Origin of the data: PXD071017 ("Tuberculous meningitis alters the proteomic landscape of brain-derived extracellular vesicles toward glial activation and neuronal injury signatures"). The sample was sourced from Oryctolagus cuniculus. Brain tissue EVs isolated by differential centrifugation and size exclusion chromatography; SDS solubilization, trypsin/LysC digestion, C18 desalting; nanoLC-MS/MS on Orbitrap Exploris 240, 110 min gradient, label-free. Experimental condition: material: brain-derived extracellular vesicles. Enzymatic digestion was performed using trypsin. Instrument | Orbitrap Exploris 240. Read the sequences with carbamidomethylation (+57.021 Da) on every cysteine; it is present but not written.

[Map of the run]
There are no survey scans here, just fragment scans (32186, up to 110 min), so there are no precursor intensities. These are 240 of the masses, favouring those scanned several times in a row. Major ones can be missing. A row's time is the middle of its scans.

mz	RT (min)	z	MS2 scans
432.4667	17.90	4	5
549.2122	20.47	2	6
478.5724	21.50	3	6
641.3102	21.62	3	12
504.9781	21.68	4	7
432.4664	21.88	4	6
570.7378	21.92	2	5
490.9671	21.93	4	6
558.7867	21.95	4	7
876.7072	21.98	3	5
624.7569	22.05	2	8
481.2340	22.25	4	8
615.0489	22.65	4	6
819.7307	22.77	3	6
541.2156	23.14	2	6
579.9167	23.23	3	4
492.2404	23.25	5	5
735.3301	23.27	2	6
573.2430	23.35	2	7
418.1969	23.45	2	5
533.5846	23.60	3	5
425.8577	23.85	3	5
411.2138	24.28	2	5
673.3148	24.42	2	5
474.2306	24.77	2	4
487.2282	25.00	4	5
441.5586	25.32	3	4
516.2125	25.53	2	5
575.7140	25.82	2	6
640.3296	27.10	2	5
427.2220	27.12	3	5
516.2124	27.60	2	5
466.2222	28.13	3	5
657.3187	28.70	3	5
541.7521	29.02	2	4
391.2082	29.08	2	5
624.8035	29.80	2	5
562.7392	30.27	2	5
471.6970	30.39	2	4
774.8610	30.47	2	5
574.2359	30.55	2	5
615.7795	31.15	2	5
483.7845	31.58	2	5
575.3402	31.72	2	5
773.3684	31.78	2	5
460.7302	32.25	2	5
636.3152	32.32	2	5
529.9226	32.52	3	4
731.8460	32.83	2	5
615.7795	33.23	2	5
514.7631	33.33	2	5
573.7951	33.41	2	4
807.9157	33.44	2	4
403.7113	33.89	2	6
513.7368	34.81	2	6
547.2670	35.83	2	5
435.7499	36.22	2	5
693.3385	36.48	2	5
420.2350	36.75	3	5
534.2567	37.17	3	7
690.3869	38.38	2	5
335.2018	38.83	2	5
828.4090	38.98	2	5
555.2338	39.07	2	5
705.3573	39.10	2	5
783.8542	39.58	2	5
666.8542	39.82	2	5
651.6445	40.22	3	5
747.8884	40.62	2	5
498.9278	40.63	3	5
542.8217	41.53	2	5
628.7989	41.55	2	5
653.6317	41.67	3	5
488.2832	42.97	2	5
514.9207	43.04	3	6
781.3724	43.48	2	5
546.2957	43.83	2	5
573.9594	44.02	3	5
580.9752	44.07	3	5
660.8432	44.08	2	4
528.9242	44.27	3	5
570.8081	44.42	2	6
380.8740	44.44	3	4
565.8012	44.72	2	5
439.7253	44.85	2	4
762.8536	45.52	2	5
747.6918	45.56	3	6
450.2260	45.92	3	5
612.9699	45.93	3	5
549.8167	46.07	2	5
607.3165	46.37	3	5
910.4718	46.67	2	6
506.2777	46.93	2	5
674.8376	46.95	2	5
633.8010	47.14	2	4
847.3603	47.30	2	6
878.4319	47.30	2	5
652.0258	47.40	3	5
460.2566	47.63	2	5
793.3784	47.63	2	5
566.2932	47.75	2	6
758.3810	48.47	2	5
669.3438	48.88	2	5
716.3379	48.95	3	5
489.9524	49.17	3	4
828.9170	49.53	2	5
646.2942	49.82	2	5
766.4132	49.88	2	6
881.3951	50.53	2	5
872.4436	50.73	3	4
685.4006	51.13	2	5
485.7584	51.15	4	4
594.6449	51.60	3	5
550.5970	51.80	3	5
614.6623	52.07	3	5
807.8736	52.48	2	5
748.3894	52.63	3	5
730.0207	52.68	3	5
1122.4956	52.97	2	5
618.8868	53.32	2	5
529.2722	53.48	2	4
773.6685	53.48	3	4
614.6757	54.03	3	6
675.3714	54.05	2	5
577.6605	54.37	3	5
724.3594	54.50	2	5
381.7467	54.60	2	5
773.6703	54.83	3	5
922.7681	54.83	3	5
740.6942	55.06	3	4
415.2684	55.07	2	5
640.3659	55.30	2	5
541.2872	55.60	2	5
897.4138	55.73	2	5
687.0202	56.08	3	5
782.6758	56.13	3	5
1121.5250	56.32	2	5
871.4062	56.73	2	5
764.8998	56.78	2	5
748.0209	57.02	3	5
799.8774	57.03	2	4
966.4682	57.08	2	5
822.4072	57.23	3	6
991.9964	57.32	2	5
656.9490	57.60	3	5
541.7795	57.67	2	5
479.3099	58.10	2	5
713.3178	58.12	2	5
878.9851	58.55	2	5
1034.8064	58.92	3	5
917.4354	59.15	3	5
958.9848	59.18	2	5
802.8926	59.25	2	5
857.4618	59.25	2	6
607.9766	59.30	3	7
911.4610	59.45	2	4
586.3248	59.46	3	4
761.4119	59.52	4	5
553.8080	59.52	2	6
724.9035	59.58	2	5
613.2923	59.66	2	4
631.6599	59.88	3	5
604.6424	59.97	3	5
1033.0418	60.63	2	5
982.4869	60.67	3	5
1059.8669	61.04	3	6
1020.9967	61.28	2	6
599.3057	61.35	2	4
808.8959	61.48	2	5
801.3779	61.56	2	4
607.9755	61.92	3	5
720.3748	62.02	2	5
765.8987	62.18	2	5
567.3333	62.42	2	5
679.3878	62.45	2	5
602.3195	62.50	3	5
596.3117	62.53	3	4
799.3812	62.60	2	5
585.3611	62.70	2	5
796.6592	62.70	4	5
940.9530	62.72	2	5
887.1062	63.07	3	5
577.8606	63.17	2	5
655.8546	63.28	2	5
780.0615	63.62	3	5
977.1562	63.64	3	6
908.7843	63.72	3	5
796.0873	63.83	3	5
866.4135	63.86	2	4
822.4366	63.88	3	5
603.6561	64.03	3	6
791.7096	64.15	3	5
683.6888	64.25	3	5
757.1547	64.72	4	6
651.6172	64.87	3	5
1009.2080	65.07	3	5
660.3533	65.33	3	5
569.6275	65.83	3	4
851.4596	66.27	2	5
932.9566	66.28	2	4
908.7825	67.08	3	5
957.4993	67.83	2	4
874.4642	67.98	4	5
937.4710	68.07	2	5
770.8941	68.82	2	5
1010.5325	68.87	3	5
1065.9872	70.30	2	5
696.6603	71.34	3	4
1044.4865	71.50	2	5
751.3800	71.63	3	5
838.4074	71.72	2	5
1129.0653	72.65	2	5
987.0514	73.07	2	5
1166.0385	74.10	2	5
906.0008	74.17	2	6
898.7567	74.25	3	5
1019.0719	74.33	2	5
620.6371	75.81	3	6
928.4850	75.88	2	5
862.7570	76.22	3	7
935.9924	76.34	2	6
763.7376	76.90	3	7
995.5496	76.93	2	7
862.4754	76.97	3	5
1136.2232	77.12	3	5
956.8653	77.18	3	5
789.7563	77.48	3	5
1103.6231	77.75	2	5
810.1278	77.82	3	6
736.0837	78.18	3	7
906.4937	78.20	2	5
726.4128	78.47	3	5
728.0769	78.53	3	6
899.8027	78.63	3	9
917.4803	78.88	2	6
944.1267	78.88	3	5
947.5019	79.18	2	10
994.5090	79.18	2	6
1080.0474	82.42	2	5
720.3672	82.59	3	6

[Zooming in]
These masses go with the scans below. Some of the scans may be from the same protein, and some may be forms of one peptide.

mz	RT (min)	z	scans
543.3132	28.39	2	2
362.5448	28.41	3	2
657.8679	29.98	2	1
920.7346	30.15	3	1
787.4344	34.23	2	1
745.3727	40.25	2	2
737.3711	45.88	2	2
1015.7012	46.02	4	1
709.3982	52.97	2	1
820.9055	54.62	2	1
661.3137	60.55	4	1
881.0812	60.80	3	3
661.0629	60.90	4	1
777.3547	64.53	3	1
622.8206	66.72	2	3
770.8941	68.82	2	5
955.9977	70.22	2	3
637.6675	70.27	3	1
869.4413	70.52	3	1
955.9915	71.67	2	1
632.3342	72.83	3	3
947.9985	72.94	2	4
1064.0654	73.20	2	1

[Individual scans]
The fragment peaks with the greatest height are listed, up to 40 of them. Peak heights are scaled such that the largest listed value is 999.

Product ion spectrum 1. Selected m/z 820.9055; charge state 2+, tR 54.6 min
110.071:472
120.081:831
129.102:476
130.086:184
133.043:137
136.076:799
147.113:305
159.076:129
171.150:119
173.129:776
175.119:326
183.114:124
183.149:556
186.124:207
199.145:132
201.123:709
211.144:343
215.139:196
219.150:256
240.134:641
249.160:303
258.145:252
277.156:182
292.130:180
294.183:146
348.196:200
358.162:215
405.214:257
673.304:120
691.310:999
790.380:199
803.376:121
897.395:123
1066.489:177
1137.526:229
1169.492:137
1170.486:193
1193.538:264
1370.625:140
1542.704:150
Ion assignments: 691.31 [y6] | 120.08 [imm F] | 136.08 [imm Y] | 129.10 [y1-H2O] | 147.11 [y1] | 249.16 [a2] | 405.21 [b3] | 1137.53 [y10] | 186.12 [y2-H2O] | 790.38 [y7] | 130.09 [y1-NH3] | 277.16 [b2] | 1066.49 [y9] | 133.04 [imm C(cam)] | 673.30 [y6-H2O]
Candidate: LYQVAFEVPTCEGK - confident
Source protein: Synaptoporin (SYNPR, A0A5F9CX56)

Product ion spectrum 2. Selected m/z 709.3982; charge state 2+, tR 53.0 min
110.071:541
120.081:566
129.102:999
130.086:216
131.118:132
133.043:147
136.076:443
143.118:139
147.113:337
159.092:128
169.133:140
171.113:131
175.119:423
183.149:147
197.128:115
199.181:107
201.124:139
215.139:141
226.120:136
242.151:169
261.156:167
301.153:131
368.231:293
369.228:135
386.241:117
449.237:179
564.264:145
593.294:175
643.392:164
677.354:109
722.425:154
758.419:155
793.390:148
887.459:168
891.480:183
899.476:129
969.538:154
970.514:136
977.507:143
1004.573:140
Ion assignments: 129.10 [y1-H2O] | 120.08 [imm F] | 147.11 [y1] | 130.09 [y1-NH3] | 969.54 [b9-H2O] | 1004.57 [y9] | 226.12 [b2-H2O] | 970.51 [b9-NH3] | 301.15 [b3] | 899.48 [b8-NH3]
Candidate: KDGIFQARANGLK - tentative
Source protein: a variant or close relative of Interleukin enhancer binding factor 3 (ILF3, G1T6I6), if the peptide is right

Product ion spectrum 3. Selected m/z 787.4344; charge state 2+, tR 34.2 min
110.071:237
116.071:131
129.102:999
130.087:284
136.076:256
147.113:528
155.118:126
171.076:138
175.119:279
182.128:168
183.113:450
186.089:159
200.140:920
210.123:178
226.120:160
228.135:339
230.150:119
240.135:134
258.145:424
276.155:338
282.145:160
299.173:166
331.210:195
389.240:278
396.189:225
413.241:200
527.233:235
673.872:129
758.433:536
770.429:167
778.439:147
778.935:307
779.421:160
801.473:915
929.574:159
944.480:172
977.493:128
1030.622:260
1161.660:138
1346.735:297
Ion assignments: 129.10 [y1-H2O] | 200.14 [a2] | 801.47 [y7] | 147.11 [y1] | 258.15 [y2-H2O] | 228.14 [b2] | 276.16 [y2] | 1346.74 [y12] | 130.09 [y1-NH3] | 389.24 [y3] | 1030.62 [y9] | 527.23 [b5-NH3] | 396.19 [b4-NH3] | 413.24 [int(PTTI)] | 210.12 [b2-H2O] | 299.17 [b3] | 282.15 [b3-NH3] | 186.09 [int(AN)] | 929.57 [y8] | 778.44 [p-H2O++] | 1161.66 [y10] | 673.87 [y12++] | 230.15 [int(TK)]
Candidate: QVANMTKPTTIIEK - confident
Source protein: Fatty acid binding protein 3 (FABP3, G1T7R1)

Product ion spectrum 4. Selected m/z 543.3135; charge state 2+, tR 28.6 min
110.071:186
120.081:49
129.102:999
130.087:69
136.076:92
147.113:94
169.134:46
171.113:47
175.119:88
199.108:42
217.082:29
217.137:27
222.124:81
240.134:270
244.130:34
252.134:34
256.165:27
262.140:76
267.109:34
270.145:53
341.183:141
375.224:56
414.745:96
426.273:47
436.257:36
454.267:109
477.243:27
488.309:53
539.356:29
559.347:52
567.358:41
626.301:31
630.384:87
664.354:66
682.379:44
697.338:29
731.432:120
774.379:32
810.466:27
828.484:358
Ion assignments: 129.10 [y1-H2O] | 828.48 [y8] | 240.13 [b2-H2O] | 341.18 [int(PTAA)] | 731.43 [y7] | 454.27 [int(PTAAL)] | 414.75 [y8++] | 147.11 [y1] | 630.38 [y6] | 262.14 [y2] | 130.09 [y1-NH3] | 375.22 [y3] | 488.31 [y4] | 270.15 [int(PTA)] | 559.35 [y5] | 252.13 [int(PTA-H2O)] | 244.13 [y2-H2O] | 256.17 [int(AAL)] | 810.47 [y8-H2O]
Candidate: EKPTAALLDK - confident
Source protein: Interleukin enhancer binding factor 3 (ILF3, G1T6I6)

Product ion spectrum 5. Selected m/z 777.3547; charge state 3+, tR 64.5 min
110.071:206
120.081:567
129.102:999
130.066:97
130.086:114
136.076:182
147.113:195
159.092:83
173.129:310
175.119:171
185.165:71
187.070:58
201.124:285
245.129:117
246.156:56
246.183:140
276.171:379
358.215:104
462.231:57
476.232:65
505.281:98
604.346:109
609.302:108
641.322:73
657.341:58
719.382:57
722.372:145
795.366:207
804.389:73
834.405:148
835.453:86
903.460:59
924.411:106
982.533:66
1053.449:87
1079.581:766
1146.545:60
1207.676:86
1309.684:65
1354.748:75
Ion assignments: 120.08 [imm F] | 136.08 [imm Y] | 175.12 [y1] | 804.39 [y7]
Candidate: IFSGCNIENACYPLGVCAER - tentative / CNFAGDSKTGASWTDNIMARK - doubtful
More than one peptide fits the precursor and some of the fragments.
Source protein: Cytidine deaminase (CDA, G1TB81), if the peptide is right
Another precursor seems to contribute: SIFKPFIFVDDVK, charge 2, m/z 777.93; its peaks: 147.11 [y1] | 201.12 [b2] | 246.18 [y2] | 476.23 [y4] | 722.37 [y6] | 835.45 [y7] | 1079.58 [y9] | 1207.68 [y10] | 1309.68 [b11] | 1354.75 [y11]

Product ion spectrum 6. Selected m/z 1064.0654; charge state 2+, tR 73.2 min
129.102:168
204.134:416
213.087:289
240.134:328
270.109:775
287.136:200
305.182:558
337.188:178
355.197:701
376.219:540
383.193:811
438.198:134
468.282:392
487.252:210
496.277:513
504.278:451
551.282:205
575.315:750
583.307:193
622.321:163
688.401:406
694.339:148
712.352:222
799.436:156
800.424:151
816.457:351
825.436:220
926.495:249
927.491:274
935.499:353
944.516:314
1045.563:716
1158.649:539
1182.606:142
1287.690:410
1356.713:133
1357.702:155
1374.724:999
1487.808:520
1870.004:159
Ion assignments: 1374.72 [y13] | 383.19 [int(PDGL)] | 270.11 [int(PDG)] | 575.32 [y6] | 1045.56 [y10] | 355.20 [b4] | 305.18 [y3] | 376.22 [y4] | 1158.65 [y11] | 1487.81 [y14] | 496.28 [int(PDGLL)] | 504.28 [y5] | 204.13 [y2] | 1287.69 [y12] | 688.40 [y7] | 935.50 [y18++] | 816.46 [y8] | 240.13 [b3-H2O] | 944.52 [y9] | 213.09 [int(PD)] | 927.49 [y9-NH3] | 487.25 [y5-NH3] | 583.31 [int(PDGLLS)] | 337.19 [b4-H2O] | 129.10 [y1-H2O] | 622.32 [b7-H2O] | 1870.00 [y18] | 799.44 [y8-NH3] | 1357.70 [y13-NH3] | 1356.71 [y13-H2O]
Candidate: ASVPDGLLSELTQQLAQATGK - fairly confident

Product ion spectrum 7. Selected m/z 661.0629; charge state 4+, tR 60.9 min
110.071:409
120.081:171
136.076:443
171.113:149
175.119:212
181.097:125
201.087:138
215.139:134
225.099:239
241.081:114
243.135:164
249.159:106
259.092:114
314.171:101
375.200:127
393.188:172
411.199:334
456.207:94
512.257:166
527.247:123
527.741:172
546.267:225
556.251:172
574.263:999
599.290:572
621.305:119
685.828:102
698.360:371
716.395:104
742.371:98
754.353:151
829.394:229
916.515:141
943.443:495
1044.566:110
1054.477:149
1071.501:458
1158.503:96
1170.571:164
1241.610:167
Ion assignments: 574.26 [b5] | 599.29 [y5] | 943.44 [y8] | 1071.50 [y9] | 136.08 [imm Y] | 110.07 [imm H] | 698.36 [y6] | 411.20 [b4] | 225.10 [b2] | 829.39 [y7] | 546.27 [a5] | 175.12 [y1] | 556.25 [b5-H2O] | 393.19 [b4-H2O] | 527.74 [y9-NH3++] | 1241.61 [y11] | 512.26 [y4] | 243.14 [int(EL)] | 1170.57 [y10] | 754.35 [b7-H2O] | 171.11 [int(AV)] | 1054.48 [y9-NH3] | 201.09 [int(EA)] | 215.14 [int(EL-CO)] | 375.20 [y3] | 527.25 [y9-H2O++] | 621.31 [y11++] | 241.08 [int(EE-H2O)] | 259.09 [int(EE)] | 685.83 [y12++] | 314.17 [int(LEA)] | 742.37 [y13++] | 1158.50 [b10] | 456.21 [int(PTQE)]
Candidate: HSSVYPTQEELEAVQNMVSHAER - confident
Source protein: Interleukin enhancer binding factor 3 (ILF3, G1T6I6)

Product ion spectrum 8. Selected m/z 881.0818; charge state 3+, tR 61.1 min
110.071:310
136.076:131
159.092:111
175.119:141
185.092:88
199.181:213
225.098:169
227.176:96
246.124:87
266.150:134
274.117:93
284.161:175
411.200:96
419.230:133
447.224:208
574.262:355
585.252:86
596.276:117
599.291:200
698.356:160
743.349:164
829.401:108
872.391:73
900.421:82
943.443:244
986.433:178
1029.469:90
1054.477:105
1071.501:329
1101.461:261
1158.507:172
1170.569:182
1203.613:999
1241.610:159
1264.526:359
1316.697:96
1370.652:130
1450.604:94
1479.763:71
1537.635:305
Same neutral mass as scan 7, at another charge and at about the same time. Recurring here: scan 7's y1, y5, y6, y7, y8, y9, y10 and y11.
Ion assignments: 574.26 [b5] | 1071.50 [y9] | 110.07 [imm H] | 943.44 [y8] | 447.22 [int(SVYP)] | 599.29 [y5] | 1170.57 [y10] | 1158.51 [b10] | 225.10 [b2] | 698.36 [y6] | 1241.61 [y11] | 175.12 [y1] | 136.08 [imm Y] | 1370.65 [y12] | 829.40 [y7] | 1054.48 [y9-NH3] | 411.20 [b4] | 1029.47 [b9] | 585.25 [int(PTQEE)] | 900.42 [b8]
Candidate: HSSVYPTQEELEAVQNMVSHAER - confident
Source protein: Interleukin enhancer binding factor 3 (ILF3, G1T6I6)

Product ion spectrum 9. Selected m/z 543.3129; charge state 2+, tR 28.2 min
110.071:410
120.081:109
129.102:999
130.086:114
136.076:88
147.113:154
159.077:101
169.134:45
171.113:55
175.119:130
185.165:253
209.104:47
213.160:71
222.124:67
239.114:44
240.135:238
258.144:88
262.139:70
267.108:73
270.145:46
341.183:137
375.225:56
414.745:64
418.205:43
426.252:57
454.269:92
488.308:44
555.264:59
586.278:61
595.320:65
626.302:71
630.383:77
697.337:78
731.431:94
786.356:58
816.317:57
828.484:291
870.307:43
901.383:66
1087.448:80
Same precursor as scan 4 and at about the same time. The peaks in common include scan 4's y1, y2, y3, y4, y6, y7, y8 and y8++.
Ion assignments: 129.10 [y1-H2O] | 828.48 [y8] | 240.14 [b2-H2O] | 147.11 [y1] | 341.18 [int(PTAA)] | 130.09 [y1-NH3] | 731.43 [y7] | 454.27 [int(PTAAL)] | 258.14 [b2] | 630.38 [y6] | 262.14 [y2] | 414.75 [y8++] | 375.23 [y3] | 270.15 [int(PTA)] | 488.31 [y4]
Candidate: EKPTAALLDK - confident
Source protein: Interleukin enhancer binding factor 3 (ILF3, G1T6I6)
Another precursor seems to contribute: HEAFESDLAAHQDR, charge 3, m/z 542.58; its peaks: 175.12 [y1] | 267.11 [b2] | 418.21 [y3] | 555.26 [y4] | 626.30 [y5] | 697.34 [y6] | 816.32 [b7]

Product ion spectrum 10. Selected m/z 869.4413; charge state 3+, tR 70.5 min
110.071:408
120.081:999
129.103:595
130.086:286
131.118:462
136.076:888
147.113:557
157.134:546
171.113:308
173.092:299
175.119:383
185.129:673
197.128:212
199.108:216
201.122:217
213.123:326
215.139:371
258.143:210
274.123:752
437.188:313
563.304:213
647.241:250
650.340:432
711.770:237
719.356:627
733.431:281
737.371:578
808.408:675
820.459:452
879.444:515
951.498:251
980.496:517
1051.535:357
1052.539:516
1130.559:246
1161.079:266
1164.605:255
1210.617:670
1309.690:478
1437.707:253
Ion assignments: -
Candidate: no peptide assigned

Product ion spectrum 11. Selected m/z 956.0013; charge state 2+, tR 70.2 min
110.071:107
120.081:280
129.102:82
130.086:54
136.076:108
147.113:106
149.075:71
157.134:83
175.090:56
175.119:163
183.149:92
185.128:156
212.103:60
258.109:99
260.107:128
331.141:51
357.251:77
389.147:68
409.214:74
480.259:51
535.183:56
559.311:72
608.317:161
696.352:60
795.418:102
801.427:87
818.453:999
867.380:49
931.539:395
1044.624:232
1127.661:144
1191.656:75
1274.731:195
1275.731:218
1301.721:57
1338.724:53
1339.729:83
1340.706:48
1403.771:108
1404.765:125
Ion assignments: 818.45 [y8] | 931.54 [y9] | 120.08 [imm F] | 1044.62 [y10] | 1275.73 [y12-CH4SO isotope] | 1274.73 [y12-CH4SO] | 175.12 [y1] | 608.32 [y6] | 185.13 [b2] | 1127.66 [y11-CH4SO] | 260.11 [int(MQ)] | 1404.77 [y13-CH4SO isotope] | 1403.77 [y13-CH4SO] | 258.11 [int(QE)] | 801.43 [y8-NH3] | 157.13 [a2] | 1339.73 [y12 isotope] | 1191.66 [y11] | 409.21 [y3] | 389.15 [int(MQE)] | 1338.72 [y12] | 331.14 [int(AMQ)] | 480.26 [y4] | 867.38 [b7]
Candidate: LAMQEFM(ox)ILPIGAASFR - confident
Source protein: phosphopyruvate hydratase (ENO1, A0A5F9D471)

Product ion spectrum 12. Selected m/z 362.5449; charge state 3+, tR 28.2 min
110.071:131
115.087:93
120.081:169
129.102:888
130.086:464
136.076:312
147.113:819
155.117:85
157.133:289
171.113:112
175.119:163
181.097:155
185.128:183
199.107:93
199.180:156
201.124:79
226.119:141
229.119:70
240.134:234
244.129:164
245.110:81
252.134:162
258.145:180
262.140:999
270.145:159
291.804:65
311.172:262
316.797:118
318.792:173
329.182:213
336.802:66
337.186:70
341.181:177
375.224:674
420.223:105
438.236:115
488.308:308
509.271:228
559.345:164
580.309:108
The same neutral mass as scan 4, at another charge and at about the same time. Shared peaks include scan 4's y1, y2, y3, y4 and y5.
Ion assignments: 262.14 [y2] | 129.10 [y1-H2O] | 147.11 [y1] | 375.22 [y3] | 130.09 [y1-NH3] | 488.31 [y4] | 157.13 [int(AL-CO)] | 240.13 [b2-H2O] | 509.27 [b5-H2O] | 185.13 [int(AL)] | 258.15 [b2] | 341.18 [int(PTAA)] | 244.13 [y2-H2O] | 559.35 [y5] | 252.13 [int(PTA-H2O)] | 270.15 [int(PTA)] | 181.10 [int(PT-H2O)] | 438.24 [b4-H2O] | 171.11 [int(PT-CO)] | 580.31 [b6-H2O] | 199.11 [int(PT)] | 245.11 [y2-NH3] | 201.12 [int(LD-CO)] | 229.12 [int(LD)] | 337.19 [b3-H2O]
Candidate: EKPTAALLDK - confident
Source protein: Interleukin enhancer binding factor 3 (ILF3, G1T6I6)

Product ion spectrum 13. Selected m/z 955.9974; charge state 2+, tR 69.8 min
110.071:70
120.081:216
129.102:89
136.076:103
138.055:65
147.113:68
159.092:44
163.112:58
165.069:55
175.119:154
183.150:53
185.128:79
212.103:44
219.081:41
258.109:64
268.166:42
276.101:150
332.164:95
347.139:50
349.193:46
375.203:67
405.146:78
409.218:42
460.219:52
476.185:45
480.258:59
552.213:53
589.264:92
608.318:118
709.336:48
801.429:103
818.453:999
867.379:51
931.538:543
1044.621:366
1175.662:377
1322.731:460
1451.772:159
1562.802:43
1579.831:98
Same precursor as scan 11 and at about the same time. A modification may sit on another residue here, which would move the fragments between the two sites. Shared peaks include that scan's b7, y1, y3, y4, y6, y8, y9 and y10.
Ion assignments: 818.45 [y8] | 931.54 [y9] | 1322.73 [y12] | 1175.66 [y11] | 1044.62 [y10] | 120.08 [imm F] | 1451.77 [y13] | 175.12 [y1] | 276.10 [int(M(ox)Q)] | 608.32 [y6] | 801.43 [y8-NH3] | 1579.83 [y14] | 332.16 [b3] | 589.26 [b5] | 185.13 [b2] | 405.15 [int(M(ox)QE)] | 258.11 [int(QE)] | 480.26 [y4] | 552.21 [int(M(ox)QEF)] | 460.22 [b4] | 867.38 [b7] | 347.14 [int(AM(ox)Q)] | 476.19 [int(AM(ox)QE)] | 1562.80 [y14-NH3] | 268.17 [b3-CH4SO] | 409.22 [y3] | 219.08 [int(AM(ox))]
Candidate: LAM(ox)QEFMILPIGAASFR - confident
Source protein: phosphopyruvate hydratase (ENO1, A0A5F9D471)

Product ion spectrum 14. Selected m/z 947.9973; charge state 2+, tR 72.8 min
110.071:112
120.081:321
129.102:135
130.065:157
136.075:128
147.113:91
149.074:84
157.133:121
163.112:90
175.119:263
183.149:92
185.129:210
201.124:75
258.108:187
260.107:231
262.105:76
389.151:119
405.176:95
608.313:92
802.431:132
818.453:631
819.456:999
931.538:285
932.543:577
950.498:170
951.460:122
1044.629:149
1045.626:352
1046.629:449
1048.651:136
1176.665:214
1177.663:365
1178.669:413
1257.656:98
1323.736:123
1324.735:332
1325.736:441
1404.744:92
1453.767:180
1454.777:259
Relative to scan 13, this peptide measures about 16.00 Da lighter. Shared peaks include that scan's b2, y1, y6, y8, y9 and y10.
Ion assignments: 818.45 [y8] | 120.08 [imm F] | 931.54 [y9] | 175.12 [y1] | 185.13 [b2] | 1044.63 [y10] | 157.13 [a2] | 389.15 [int(MQE)] | 405.18 [int(QEF)] | 608.31 [y6]
Candidate: LAMQEFMILPIGAASFR - fairly confident
Source protein: phosphopyruvate hydratase (ENO1, A0A5F9D471)

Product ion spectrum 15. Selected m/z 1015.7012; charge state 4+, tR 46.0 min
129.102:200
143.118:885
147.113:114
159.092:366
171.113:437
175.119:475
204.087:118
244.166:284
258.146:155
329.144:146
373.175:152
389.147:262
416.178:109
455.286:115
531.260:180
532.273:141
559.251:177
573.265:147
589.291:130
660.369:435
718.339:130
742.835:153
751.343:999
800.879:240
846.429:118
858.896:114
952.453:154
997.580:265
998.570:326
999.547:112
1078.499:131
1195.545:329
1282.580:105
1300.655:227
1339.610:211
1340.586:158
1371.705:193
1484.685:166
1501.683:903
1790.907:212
Ion assignments: 751.34 [y14++] | 1501.68 [y14] | 143.12 [a2] | 171.11 [b2] | 159.09 [imm W] | 389.15 [int(SDW)] | 800.88 [y15++] | 129.10 [y1-H2O] | 531.26 [a5] | 559.25 [b5] | 258.15 [b3] | 742.84 [b14-H2O++] | 373.18 [b4] | 329.14 [int(QAE)] | 532.27 [y5] | 589.29 [y6] | 718.34 [y7] | 846.43 [y8] | 147.11 [y1]
Candidate: AVSDWIDEQEKGSGDQAEADNVDVPAEDENKEGAGEQK - fairly confident
Source protein: Interleukin enhancer binding factor 3 (ILF3, G1T6I6)

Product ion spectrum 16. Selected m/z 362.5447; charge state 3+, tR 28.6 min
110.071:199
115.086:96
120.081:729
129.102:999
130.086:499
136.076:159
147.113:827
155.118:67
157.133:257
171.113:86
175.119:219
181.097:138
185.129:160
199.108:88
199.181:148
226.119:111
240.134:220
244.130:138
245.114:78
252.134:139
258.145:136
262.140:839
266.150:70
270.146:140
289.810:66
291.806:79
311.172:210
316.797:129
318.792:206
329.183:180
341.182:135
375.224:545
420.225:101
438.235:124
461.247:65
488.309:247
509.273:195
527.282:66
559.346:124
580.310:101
The same neutral mass as scan 4, in a different charge state and at about the same time. Recurring here: scan 4's y1, y2, y3, y4 and y5.
Ion assignments: 129.10 [y1-H2O] | 262.14 [y2] | 147.11 [y1] | 375.22 [y3] | 130.09 [y1-NH3] | 157.13 [int(AL-CO)] | 488.31 [y4] | 240.13 [b2-H2O] | 509.27 [b5-H2O] | 185.13 [int(AL)] | 270.15 [int(PTA)] | 252.13 [int(PTA-H2O)] | 244.13 [y2-H2O] | 181.10 [int(PT-H2O)] | 258.15 [b2] | 341.18 [int(PTAA)] | 559.35 [y5] | 438.24 [b4-H2O] | 580.31 [b6-H2O] | 199.11 [int(PT)] | 171.11 [int(PT-CO)] | 245.11 [y2-NH3] | 527.28 [b5]
Candidate: EKPTAALLDK - confident
Source protein: Interleukin enhancer binding factor 3 (ILF3, G1T6I6)

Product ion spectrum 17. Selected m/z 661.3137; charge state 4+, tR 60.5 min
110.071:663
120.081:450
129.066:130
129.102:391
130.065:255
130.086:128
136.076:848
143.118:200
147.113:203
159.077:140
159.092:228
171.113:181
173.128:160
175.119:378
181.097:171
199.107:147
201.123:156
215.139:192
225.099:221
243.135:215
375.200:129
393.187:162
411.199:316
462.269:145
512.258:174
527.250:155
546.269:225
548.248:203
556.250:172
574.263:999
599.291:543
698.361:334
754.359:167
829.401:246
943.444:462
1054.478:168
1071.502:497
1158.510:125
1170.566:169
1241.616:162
Ion assignments: 574.26 [b5] | 136.08 [imm Y] | 110.07 [imm H] | 599.29 [y5] | 1071.50 [y9] | 943.44 [y8] | 175.12 [y1] | 698.36 [y6] | 411.20 [b4] | 829.40 [y7] | 546.27 [a5] | 225.10 [b2] | 243.14 [int(EL)] | 143.12 [int(AV-CO)] | 215.14 [int(EL-CO)] | 171.11 [int(AV)] | 512.26 [y4] | 556.25 [b5-H2O] | 181.10 [int(PT-H2O)] | 1170.57 [y10] | 1054.48 [y9-NH3] | 754.36 [b7-H2O] | 1241.62 [y11] | 393.19 [b4-H2O] | 527.25 [y9-H2O++] | 199.11 [int(PT)] | 375.20 [y3] | 1158.51 [b10]
Candidate: HSSVYPTQEELEAVQNMVSHAER via the M+1 peak - confident
Source protein: Interleukin enhancer binding factor 3 (ILF3, G1T6I6)

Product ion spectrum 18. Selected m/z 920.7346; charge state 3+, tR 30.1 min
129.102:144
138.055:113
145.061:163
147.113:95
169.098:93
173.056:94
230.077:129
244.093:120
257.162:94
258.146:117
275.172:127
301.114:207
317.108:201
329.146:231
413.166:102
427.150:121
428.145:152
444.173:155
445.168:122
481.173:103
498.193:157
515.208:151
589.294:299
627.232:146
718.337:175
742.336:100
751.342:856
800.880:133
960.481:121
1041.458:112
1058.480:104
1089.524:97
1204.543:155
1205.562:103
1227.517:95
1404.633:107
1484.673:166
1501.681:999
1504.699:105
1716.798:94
Ion assignments: 1501.68 [y14] | 751.34 [y14++] | 589.29 [y6] | 329.15 [int(QAE)] | 301.11 [int(GDQ)] | 317.11 [b4] | 718.34 [y7] | 145.06 [b2] | 498.19 [b6-H2O] | 444.17 [int(DQAE)] | 1204.54 [y11] | 428.15 [b5-NH3] | 627.23 [b7-H2O] | 129.10 [y1-H2O] | 800.88 [y15++] | 230.08 [int(DN)] | 275.17 [y2] | 445.17 [b5] | 960.48 [y9] | 244.09 [int(DQ)] | 258.15 [y2-NH3] | 1404.63 [y13] | 413.17 [int(PAED)] | 742.34 [y14-H2O++] | 1089.52 [y10] | 147.11 [y1] | 173.06 [int(GD)] | 257.16 [y2-H2O] | 169.10 [int(PA)]
Candidate: GSGDQAEADNVDVPAEDENKEGAGEQK via the M+1 peak - leaning / GSGDQAEADN(deam)VDVPAEDENKEGAGEQK - doubtful
A deamidated peptide is hard to tell from a heavier isotope of the unmodified one.
Source protein: Interleukin enhancer binding factor 3 (ILF3, G1T6I6)

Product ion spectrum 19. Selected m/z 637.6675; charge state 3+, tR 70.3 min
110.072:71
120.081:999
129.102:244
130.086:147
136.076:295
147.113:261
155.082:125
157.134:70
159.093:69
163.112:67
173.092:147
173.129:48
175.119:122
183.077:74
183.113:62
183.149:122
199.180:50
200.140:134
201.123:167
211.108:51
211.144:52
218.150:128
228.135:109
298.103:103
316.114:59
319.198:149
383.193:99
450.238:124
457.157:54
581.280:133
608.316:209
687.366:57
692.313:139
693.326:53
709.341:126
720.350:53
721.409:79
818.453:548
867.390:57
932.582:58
Same neutral mass as scan 13, in a different charge state and at about the same time. A modification may sit on another residue here, which would move the fragments between the two sites. The peaks in common include that scan's b7, y1, y6 and y8.
Ion assignments: 120.08 [imm F] | 818.45 [y8] | 608.32 [y6] | 175.12 [y1] | 721.41 [y7] | 157.13 [a2] | 867.39 [b7] | 720.35 [b6]
Candidate: LAMQEFM(ox)ILPIGAASFR - leaning / LAM(ox)QEFMILPIGAASFR - doubtful
The doubt is over which residue is modified.
Source protein: phosphopyruvate hydratase (ENO1, A0A5F9D471)

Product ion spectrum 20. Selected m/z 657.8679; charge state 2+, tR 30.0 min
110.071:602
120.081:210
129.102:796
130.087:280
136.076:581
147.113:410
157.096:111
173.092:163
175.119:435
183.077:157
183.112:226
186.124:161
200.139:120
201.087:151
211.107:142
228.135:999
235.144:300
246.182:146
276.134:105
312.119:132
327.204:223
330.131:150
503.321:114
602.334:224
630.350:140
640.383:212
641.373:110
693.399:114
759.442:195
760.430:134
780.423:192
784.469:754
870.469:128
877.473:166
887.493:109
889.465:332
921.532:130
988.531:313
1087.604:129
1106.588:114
Ion assignments: 228.14 [b2] | 129.10 [y1-H2O] | 147.11 [y1] | 889.47 [y7] | 988.53 [y8] | 130.09 [y1-NH3] | 327.20 [b3] | 211.11 [b2-NH3] | 760.43 [y6] | 1087.60 [y9] | 200.14 [a2] | 503.32 [y4]
Candidate: LNVVEQEKIDK - confident
Source protein: phosphopyruvate hydratase (ENO1, A0A5F9D471)

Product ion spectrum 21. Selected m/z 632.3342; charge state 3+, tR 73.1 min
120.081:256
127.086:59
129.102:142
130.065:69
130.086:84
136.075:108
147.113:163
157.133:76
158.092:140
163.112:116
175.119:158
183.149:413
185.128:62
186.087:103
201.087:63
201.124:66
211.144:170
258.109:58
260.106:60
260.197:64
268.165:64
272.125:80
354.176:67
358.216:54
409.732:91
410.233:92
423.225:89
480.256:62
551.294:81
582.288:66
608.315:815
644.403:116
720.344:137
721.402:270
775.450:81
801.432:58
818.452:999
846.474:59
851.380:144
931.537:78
The same neutral mass as scan 14, in a different charge state and at about the same time. The peaks in common include scan 14's b2, y1, y6, y8 and y9.
Ion assignments: 818.45 [y8] | 608.32 [y6] | 183.15 [int(LP-CO)] | 721.40 [y7] | 120.08 [imm F] | 211.14 [int(LP)] | 175.12 [y1] | 851.38 [b7] | 158.09 [y1-NH3] | 720.34 [b6] | 410.23 [y8++ isotope] | 409.73 [y8++] | 551.29 [y5] | 931.54 [y9] | 157.13 [a2] | 268.17 [int(PIG)] | 480.26 [y4] | 185.13 [b2] | 260.11 [int(MQ)] | 258.11 [int(QE)] | 801.43 [y8-NH3] | 358.22 [int(MIL)]
Candidate: LAMQEFMILPIGAASFR - confident
Source protein: phosphopyruvate hydratase (ENO1, A0A5F9D471)

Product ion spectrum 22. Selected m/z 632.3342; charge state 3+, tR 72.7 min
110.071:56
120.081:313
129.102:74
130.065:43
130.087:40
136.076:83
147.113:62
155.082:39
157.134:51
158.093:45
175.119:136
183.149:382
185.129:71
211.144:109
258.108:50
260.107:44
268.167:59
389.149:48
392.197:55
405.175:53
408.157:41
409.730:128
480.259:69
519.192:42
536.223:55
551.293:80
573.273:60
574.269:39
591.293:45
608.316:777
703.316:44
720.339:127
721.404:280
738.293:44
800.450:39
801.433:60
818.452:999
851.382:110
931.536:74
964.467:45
The same precursor as scan 21 and at about the same time. The peaks in common include scan 21's y1, y4, y5, y6, y7, y8, y8++ and y9.
Ion assignments: 818.45 [y8] | 608.32 [y6] | 183.15 [int(LP-CO)] | 120.08 [imm F] | 721.40 [y7] | 175.12 [y1] | 409.73 [y8++] | 720.34 [b6] | 851.38 [b7] | 211.14 [int(LP)] | 551.29 [y5] | 931.54 [y9] | 185.13 [b2] | 480.26 [y4] | 801.43 [y8-NH3] | 573.27 [b5] | 268.17 [int(PIG)] | 392.20 [y3-NH3] | 405.18 [int(QEF)] | 157.13 [a2] | 258.11 [int(QE)] | 389.15 [int(MQE)] | 964.47 [b8] | 158.09 [y1-NH3] | 591.29 [y6-NH3] | 703.32 [b6-NH3] | 260.11 [int(MQ)] | 408.16 [int(EFM)] | 800.45 [y8-H2O]
Candidate: LAMQEFMILPIGAASFR - confident
Source protein: phosphopyruvate hydratase (ENO1, A0A5F9D471)

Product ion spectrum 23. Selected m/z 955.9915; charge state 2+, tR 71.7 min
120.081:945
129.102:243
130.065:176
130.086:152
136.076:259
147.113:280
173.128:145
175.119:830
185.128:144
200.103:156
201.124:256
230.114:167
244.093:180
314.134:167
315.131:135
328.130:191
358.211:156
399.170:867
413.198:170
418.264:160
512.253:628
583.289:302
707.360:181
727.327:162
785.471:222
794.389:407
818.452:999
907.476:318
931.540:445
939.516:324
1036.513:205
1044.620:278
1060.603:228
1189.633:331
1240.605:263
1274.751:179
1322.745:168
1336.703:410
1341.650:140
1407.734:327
The same precursor as scan 13, but 2 min later. Shared peaks include scan 13's b2, y1, y8, y9 and y10.
Ion assignments: 818.45 [y8] | 120.08 [imm F] | 175.12 [y1] | 931.54 [y9] | 1044.62 [y10] | 200.10 [int(GAA)] | 185.13 [b2]
Candidate: LAM(ox)QEFMILPIGAASFR - leaning / LAMQEFM(ox)ILPIGAASFR - doubtful
The doubt is over which residue is modified.
Source protein: phosphopyruvate hydratase (ENO1, A0A5F9D471)
Another precursor seems to contribute: AGTFQAFEQFGQQLLAR, charge 2, m/z 956.49; its peaks: 230.11 [b3] | 1189.63 [y10] | 1336.70 [y11] | 1407.73 [y12]

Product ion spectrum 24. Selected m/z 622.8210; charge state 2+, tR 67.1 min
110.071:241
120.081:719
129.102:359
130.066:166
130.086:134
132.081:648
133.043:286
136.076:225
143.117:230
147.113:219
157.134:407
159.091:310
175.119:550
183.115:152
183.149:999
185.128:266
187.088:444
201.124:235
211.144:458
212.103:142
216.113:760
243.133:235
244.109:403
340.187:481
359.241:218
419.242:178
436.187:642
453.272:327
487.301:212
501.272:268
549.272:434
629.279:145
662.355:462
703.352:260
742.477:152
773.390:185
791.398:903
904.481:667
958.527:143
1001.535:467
Ion assignments: 791.40 [y6] | 216.11 [a2] | 904.48 [y7] | 436.19 [y3] | 340.19 [int(PLE)] | 1001.54 [y8] | 662.36 [y5] | 549.27 [y4] | 244.11 [b2] | 129.10 [y1-H2O] | 453.27 [int(PLEL)] | 159.09 [imm W] | 133.04 [imm C(cam)] | 501.27 [y8++] | 147.11 [y1] | 773.39 [y6-H2O] | 130.09 [y1-NH3]
Candidate: GWPLELLCEK - leaning / GWPLELICEK - doubtful
Leucine and isoleucine cannot be told apart here.
Source protein: Interleukin enhancer binding factor 3 (ILF3, G1T6I6)

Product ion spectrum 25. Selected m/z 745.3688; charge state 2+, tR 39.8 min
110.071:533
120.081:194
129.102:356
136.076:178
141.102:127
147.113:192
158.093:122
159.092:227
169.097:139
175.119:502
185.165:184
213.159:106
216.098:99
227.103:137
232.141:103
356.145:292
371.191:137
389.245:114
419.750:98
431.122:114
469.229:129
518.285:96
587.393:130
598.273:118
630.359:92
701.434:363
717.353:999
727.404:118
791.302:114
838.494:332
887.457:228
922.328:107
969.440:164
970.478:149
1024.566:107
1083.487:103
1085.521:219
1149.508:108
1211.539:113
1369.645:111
Ion assignments: 717.35 [y7] | 175.12 [y1] | 887.46 [y9] | 1085.52 [y11-CH4SO] | 185.17 [a2] | 158.09 [y1-NH3] | 213.16 [b2] | 232.14 [y2]
Candidate: VLQDM(ox)GLPTGTEGR - fairly confident
Source protein: Interleukin enhancer binding factor 3 (ILF3, G1T6I6)
Another precursor seems to contribute: GNSDRPLNDNQWHNVVITR, charge 3, m/z 745.70; its peaks: 701.43 [y6] | 838.49 [y7] | 969.44 [b9] | 1024.57 [y8] | 1083.49 [b10] | 1211.54 [b11]

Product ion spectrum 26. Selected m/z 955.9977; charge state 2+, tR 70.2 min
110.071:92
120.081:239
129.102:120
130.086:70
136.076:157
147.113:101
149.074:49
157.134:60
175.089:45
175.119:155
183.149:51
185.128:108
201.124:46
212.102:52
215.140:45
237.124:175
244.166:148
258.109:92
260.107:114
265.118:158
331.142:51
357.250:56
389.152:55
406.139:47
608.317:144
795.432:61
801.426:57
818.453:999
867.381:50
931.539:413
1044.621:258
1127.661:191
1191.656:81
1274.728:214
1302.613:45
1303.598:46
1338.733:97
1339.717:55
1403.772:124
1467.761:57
The same precursor as scan 13 and at about the same time. A modification may sit on another residue here, which would move the fragments between the two sites. The peaks in common include that scan's b2, b7, y1, y6, y8, y9 and y10.
Ion assignments: 818.45 [y8] | 931.54 [y9] | 1044.62 [y10] | 120.08 [imm F] | 1274.73 [y12-CH4SO] | 1127.66 [y11-CH4SO] | 175.12 [y1] | 608.32 [y6] | 1403.77 [y13-CH4SO] | 260.11 [int(MQ)] | 185.13 [b2] | 1338.73 [y12] | 258.11 [int(QE)] | 1191.66 [y11] | 157.13 [a2] | 801.43 [y8-NH3] | 1467.76 [y13] | 389.15 [int(MQE)] | 331.14 [int(AMQ)] | 867.38 [b7]
Candidate: LAMQEFM(ox)ILPIGAASFR - confident
Source protein: phosphopyruvate hydratase (ENO1, A0A5F9D471)

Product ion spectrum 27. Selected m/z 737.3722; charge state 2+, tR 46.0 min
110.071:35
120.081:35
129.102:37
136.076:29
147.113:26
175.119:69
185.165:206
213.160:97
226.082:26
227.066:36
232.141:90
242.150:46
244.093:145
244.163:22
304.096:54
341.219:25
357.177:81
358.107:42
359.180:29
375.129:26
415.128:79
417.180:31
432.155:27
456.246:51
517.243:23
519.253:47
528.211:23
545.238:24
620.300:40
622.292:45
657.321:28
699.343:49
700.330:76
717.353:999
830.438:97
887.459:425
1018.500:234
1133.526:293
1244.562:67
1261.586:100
Relative to scan 25, this peptide measures about 15.99 Da lighter. Shared peaks include that scan's b2, y1, y2, y7 and y9.
Ion assignments: 717.35 [y7] | 887.46 [y9] | 1133.53 [y11] | 1018.50 [y10] | 185.17 [a2] | 244.09 [int(QD)] | 1261.59 [y12] | 213.16 [b2] | 830.44 [y8] | 232.14 [y2] | 357.18 [int(LQD)] | 700.33 [y7-NH3] | 175.12 [y1] | 1244.56 [y12-NH3] | 304.10 [int(DMG)] | 456.25 [b4] | 699.34 [y7-H2O] | 519.25 [y5] | 242.15 [int(LQ)] | 622.29 [y12-H2O++] | 620.30 [y6] | 417.18 [int(DMGL)] | 359.18 [y7++] | 432.16 [int(QDMG)] | 341.22 [b3]
Candidate: VLQDMGLPTGTEGR - confident
Source protein: Interleukin enhancer binding factor 3 (ILF3, G1T6I6)

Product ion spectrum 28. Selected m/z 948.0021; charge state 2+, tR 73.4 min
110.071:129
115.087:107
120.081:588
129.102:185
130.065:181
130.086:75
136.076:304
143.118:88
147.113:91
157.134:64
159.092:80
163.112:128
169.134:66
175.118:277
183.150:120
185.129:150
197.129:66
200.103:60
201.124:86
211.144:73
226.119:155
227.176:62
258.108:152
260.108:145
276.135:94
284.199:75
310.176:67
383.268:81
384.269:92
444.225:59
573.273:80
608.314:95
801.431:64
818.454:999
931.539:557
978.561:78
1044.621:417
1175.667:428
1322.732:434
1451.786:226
The same neutral mass as scan 21, in a different charge state and at about the same time. Shared peaks include that scan's b2, y1, y6, y8 and y9.
Ion assignments: 818.45 [y8] | 120.08 [imm F] | 931.54 [y9] | 1322.73 [y12] | 1175.67 [y11] | 1044.62 [y10] | 175.12 [y1] | 1451.79 [y13] | 258.11 [int(QE)] | 185.13 [b2] | 260.11 [int(MQ)] | 183.15 [int(LP-CO)] | 608.31 [y6] | 573.27 [b5] | 211.14 [int(LP)] | 157.13 [a2] | 801.43 [y8-NH3] | 227.18 [int(IL)] | 200.10 [int(GAA)] | 444.23 [b4]
Candidate: LAMQEFMILPIGAASFR - confident
Source protein: phosphopyruvate hydratase (ENO1, A0A5F9D471)

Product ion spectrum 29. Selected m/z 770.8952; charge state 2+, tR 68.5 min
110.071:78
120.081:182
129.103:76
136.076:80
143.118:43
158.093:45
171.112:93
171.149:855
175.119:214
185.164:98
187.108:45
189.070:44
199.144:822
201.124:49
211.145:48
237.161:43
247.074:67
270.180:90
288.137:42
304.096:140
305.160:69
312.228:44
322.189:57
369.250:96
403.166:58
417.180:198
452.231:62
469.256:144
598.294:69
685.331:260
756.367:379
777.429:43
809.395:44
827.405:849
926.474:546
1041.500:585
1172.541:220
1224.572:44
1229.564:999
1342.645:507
Ion assignments: 1229.56 [y11] | 171.15 [a2] | 827.41 [y7] | 199.14 [b2] | 1041.50 [y9] | 926.47 [y8] | 1342.65 [y12] | 756.37 [y6] | 685.33 [y5] | 1172.54 [y10] | 175.12 [y1] | 417.18 [int(IGMD)] | 120.08 [imm F] | 469.26 [y3] | 304.10 [int(GMD)] | 369.25 [b4] | 171.11 [int(IG)] | 270.18 [int(VIG)] | 305.16 [y2-NH3] | 598.29 [y4] | 247.07 [int(MD)] | 452.23 [y3-NH3] | 403.17 [int(GMDV)] | 322.19 [y2] | 158.09 [y1-NH3] | 312.23 [b3] | 809.40 [y7-H2O] | 189.07 [int(GM)] | 143.12 [int(IG-CO)]
Candidate: VVIGMDVAASEFFR - confident
Source protein: phosphopyruvate hydratase (ENO1, A0A5F9D471)

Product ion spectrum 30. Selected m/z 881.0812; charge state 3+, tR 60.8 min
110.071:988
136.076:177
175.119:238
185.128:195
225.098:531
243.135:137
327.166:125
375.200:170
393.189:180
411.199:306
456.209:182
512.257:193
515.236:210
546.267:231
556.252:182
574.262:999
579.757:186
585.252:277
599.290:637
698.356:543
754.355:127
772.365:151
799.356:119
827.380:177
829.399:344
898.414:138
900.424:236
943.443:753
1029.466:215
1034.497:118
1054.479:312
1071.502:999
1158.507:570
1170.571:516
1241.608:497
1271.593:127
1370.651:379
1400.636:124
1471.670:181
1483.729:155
Same neutral mass as scan 7, in a different charge state and at about the same time. Recurring here: that scan's y4, y5, y6, y7, y8, y9, y10 and y11.
Ion assignments: 1071.50 [y9] | 574.26 [b5] | 110.07 [imm H] | 943.44 [y8] | 599.29 [y5] | 1158.51 [b10] | 698.36 [y6] | 225.10 [b2] | 1170.57 [y10] | 1241.61 [y11] | 1370.65 [y12] | 829.40 [y7] | 1054.48 [y9-NH3] | 411.20 [b4] | 585.25 [int(PTQEE)] | 175.12 [y1] | 900.42 [b8] | 546.27 [a5] | 1029.47 [b9] | 515.24 [b9++] | 512.26 [y4] | 579.76 [b10++] | 556.25 [b5-H2O] | 456.21 [int(PTQE)] | 1471.67 [b13] | 393.19 [b4-H2O] | 136.08 [imm Y] | 375.20 [y3] | 1483.73 [y13] | 772.37 [b7] | 898.41 [b16-NH3++] | 243.14 [int(EL)] | 1271.59 [b11] | 754.36 [b7-H2O] | 327.17 [int(PTQ)] | 1400.64 [b12] | 1034.50 [y18++]
Candidate: HSSVYPTQEELEAVQNMVSHAER - confident
Source protein: Interleukin enhancer binding factor 3 (ILF3, G1T6I6)

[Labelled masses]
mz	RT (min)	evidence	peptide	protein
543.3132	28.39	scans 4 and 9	EKPTAALLDK	ILF3
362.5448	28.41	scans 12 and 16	EKPTAALLDK	ILF3
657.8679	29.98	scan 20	LNVVEQEKIDK	ENO1
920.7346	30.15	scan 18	GSGDQAEADNVDVPAEDENKEGAGEQK via the M+1 peak (uncertain)	ILF3
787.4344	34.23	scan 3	QVANMTKPTTIIEK	FABP3
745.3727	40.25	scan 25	VLQDM(ox)GLPTGTEGR	ILF3
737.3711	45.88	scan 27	VLQDMGLPTGTEGR	ILF3
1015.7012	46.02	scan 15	AVSDWIDEQEKGSGDQAEADNVDVPAEDENKEGAGEQK	ILF3
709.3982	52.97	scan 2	KDGIFQARANGLK (uncertain)	a variant or close relative of ILF3, if the peptide is right
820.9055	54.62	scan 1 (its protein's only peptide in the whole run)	LYQVAFEVPTCEGK	SYNPR (rests on one peptide)
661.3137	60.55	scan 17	HSSVYPTQEELEAVQNMVSHAER via the M+1 peak	ILF3
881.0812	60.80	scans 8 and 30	HSSVYPTQEELEAVQNMVSHAER	ILF3
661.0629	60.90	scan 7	HSSVYPTQEELEAVQNMVSHAER	ILF3
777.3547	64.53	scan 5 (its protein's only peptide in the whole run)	IFSGCNIENACYPLGVCAER (only a guess)	CDA, if the peptide is right (rests on one peptide)
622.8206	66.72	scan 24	GWPLELLCEK (I or L uncertain)	ILF3
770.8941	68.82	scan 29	VVIGMDVAASEFFR	ENO1
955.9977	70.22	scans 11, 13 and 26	LAM(ox)QEFMILPIGAASFR	ENO1
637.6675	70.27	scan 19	LAMQEFM(ox)ILPIGAASFR (site uncertain)	ENO1
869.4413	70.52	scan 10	unassigned	-
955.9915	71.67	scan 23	LAM(ox)QEFMILPIGAASFR (site uncertain)	ENO1
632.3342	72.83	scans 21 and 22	LAMQEFMILPIGAASFR	ENO1
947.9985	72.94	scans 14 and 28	LAMQEFMILPIGAASFR	ENO1
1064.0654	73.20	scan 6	ASVPDGLLSELTQQLAQATGK	-

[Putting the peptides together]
- Scans 4, 7, 8, 9, 12, 15, 16, 17, 18, 24, 25, 27 and 30: 6 peptides of Interleukin enhancer binding factor 3 (ILF3, G1T6I6). These scans cover residues 18-40, 44-81, 118-127, 248-257 and 461-474 of its 899 residues. Scan 2 may belong here too.
- Scans 11, 13, 14, 19, 20, 21, 22, 23, 26, 28 and 29: 3 peptides of phosphopyruvate hydratase (ENO1, A0A5F9D471). These scans cover residues 95-105, 176-192 and 253-266 of its 503 residues.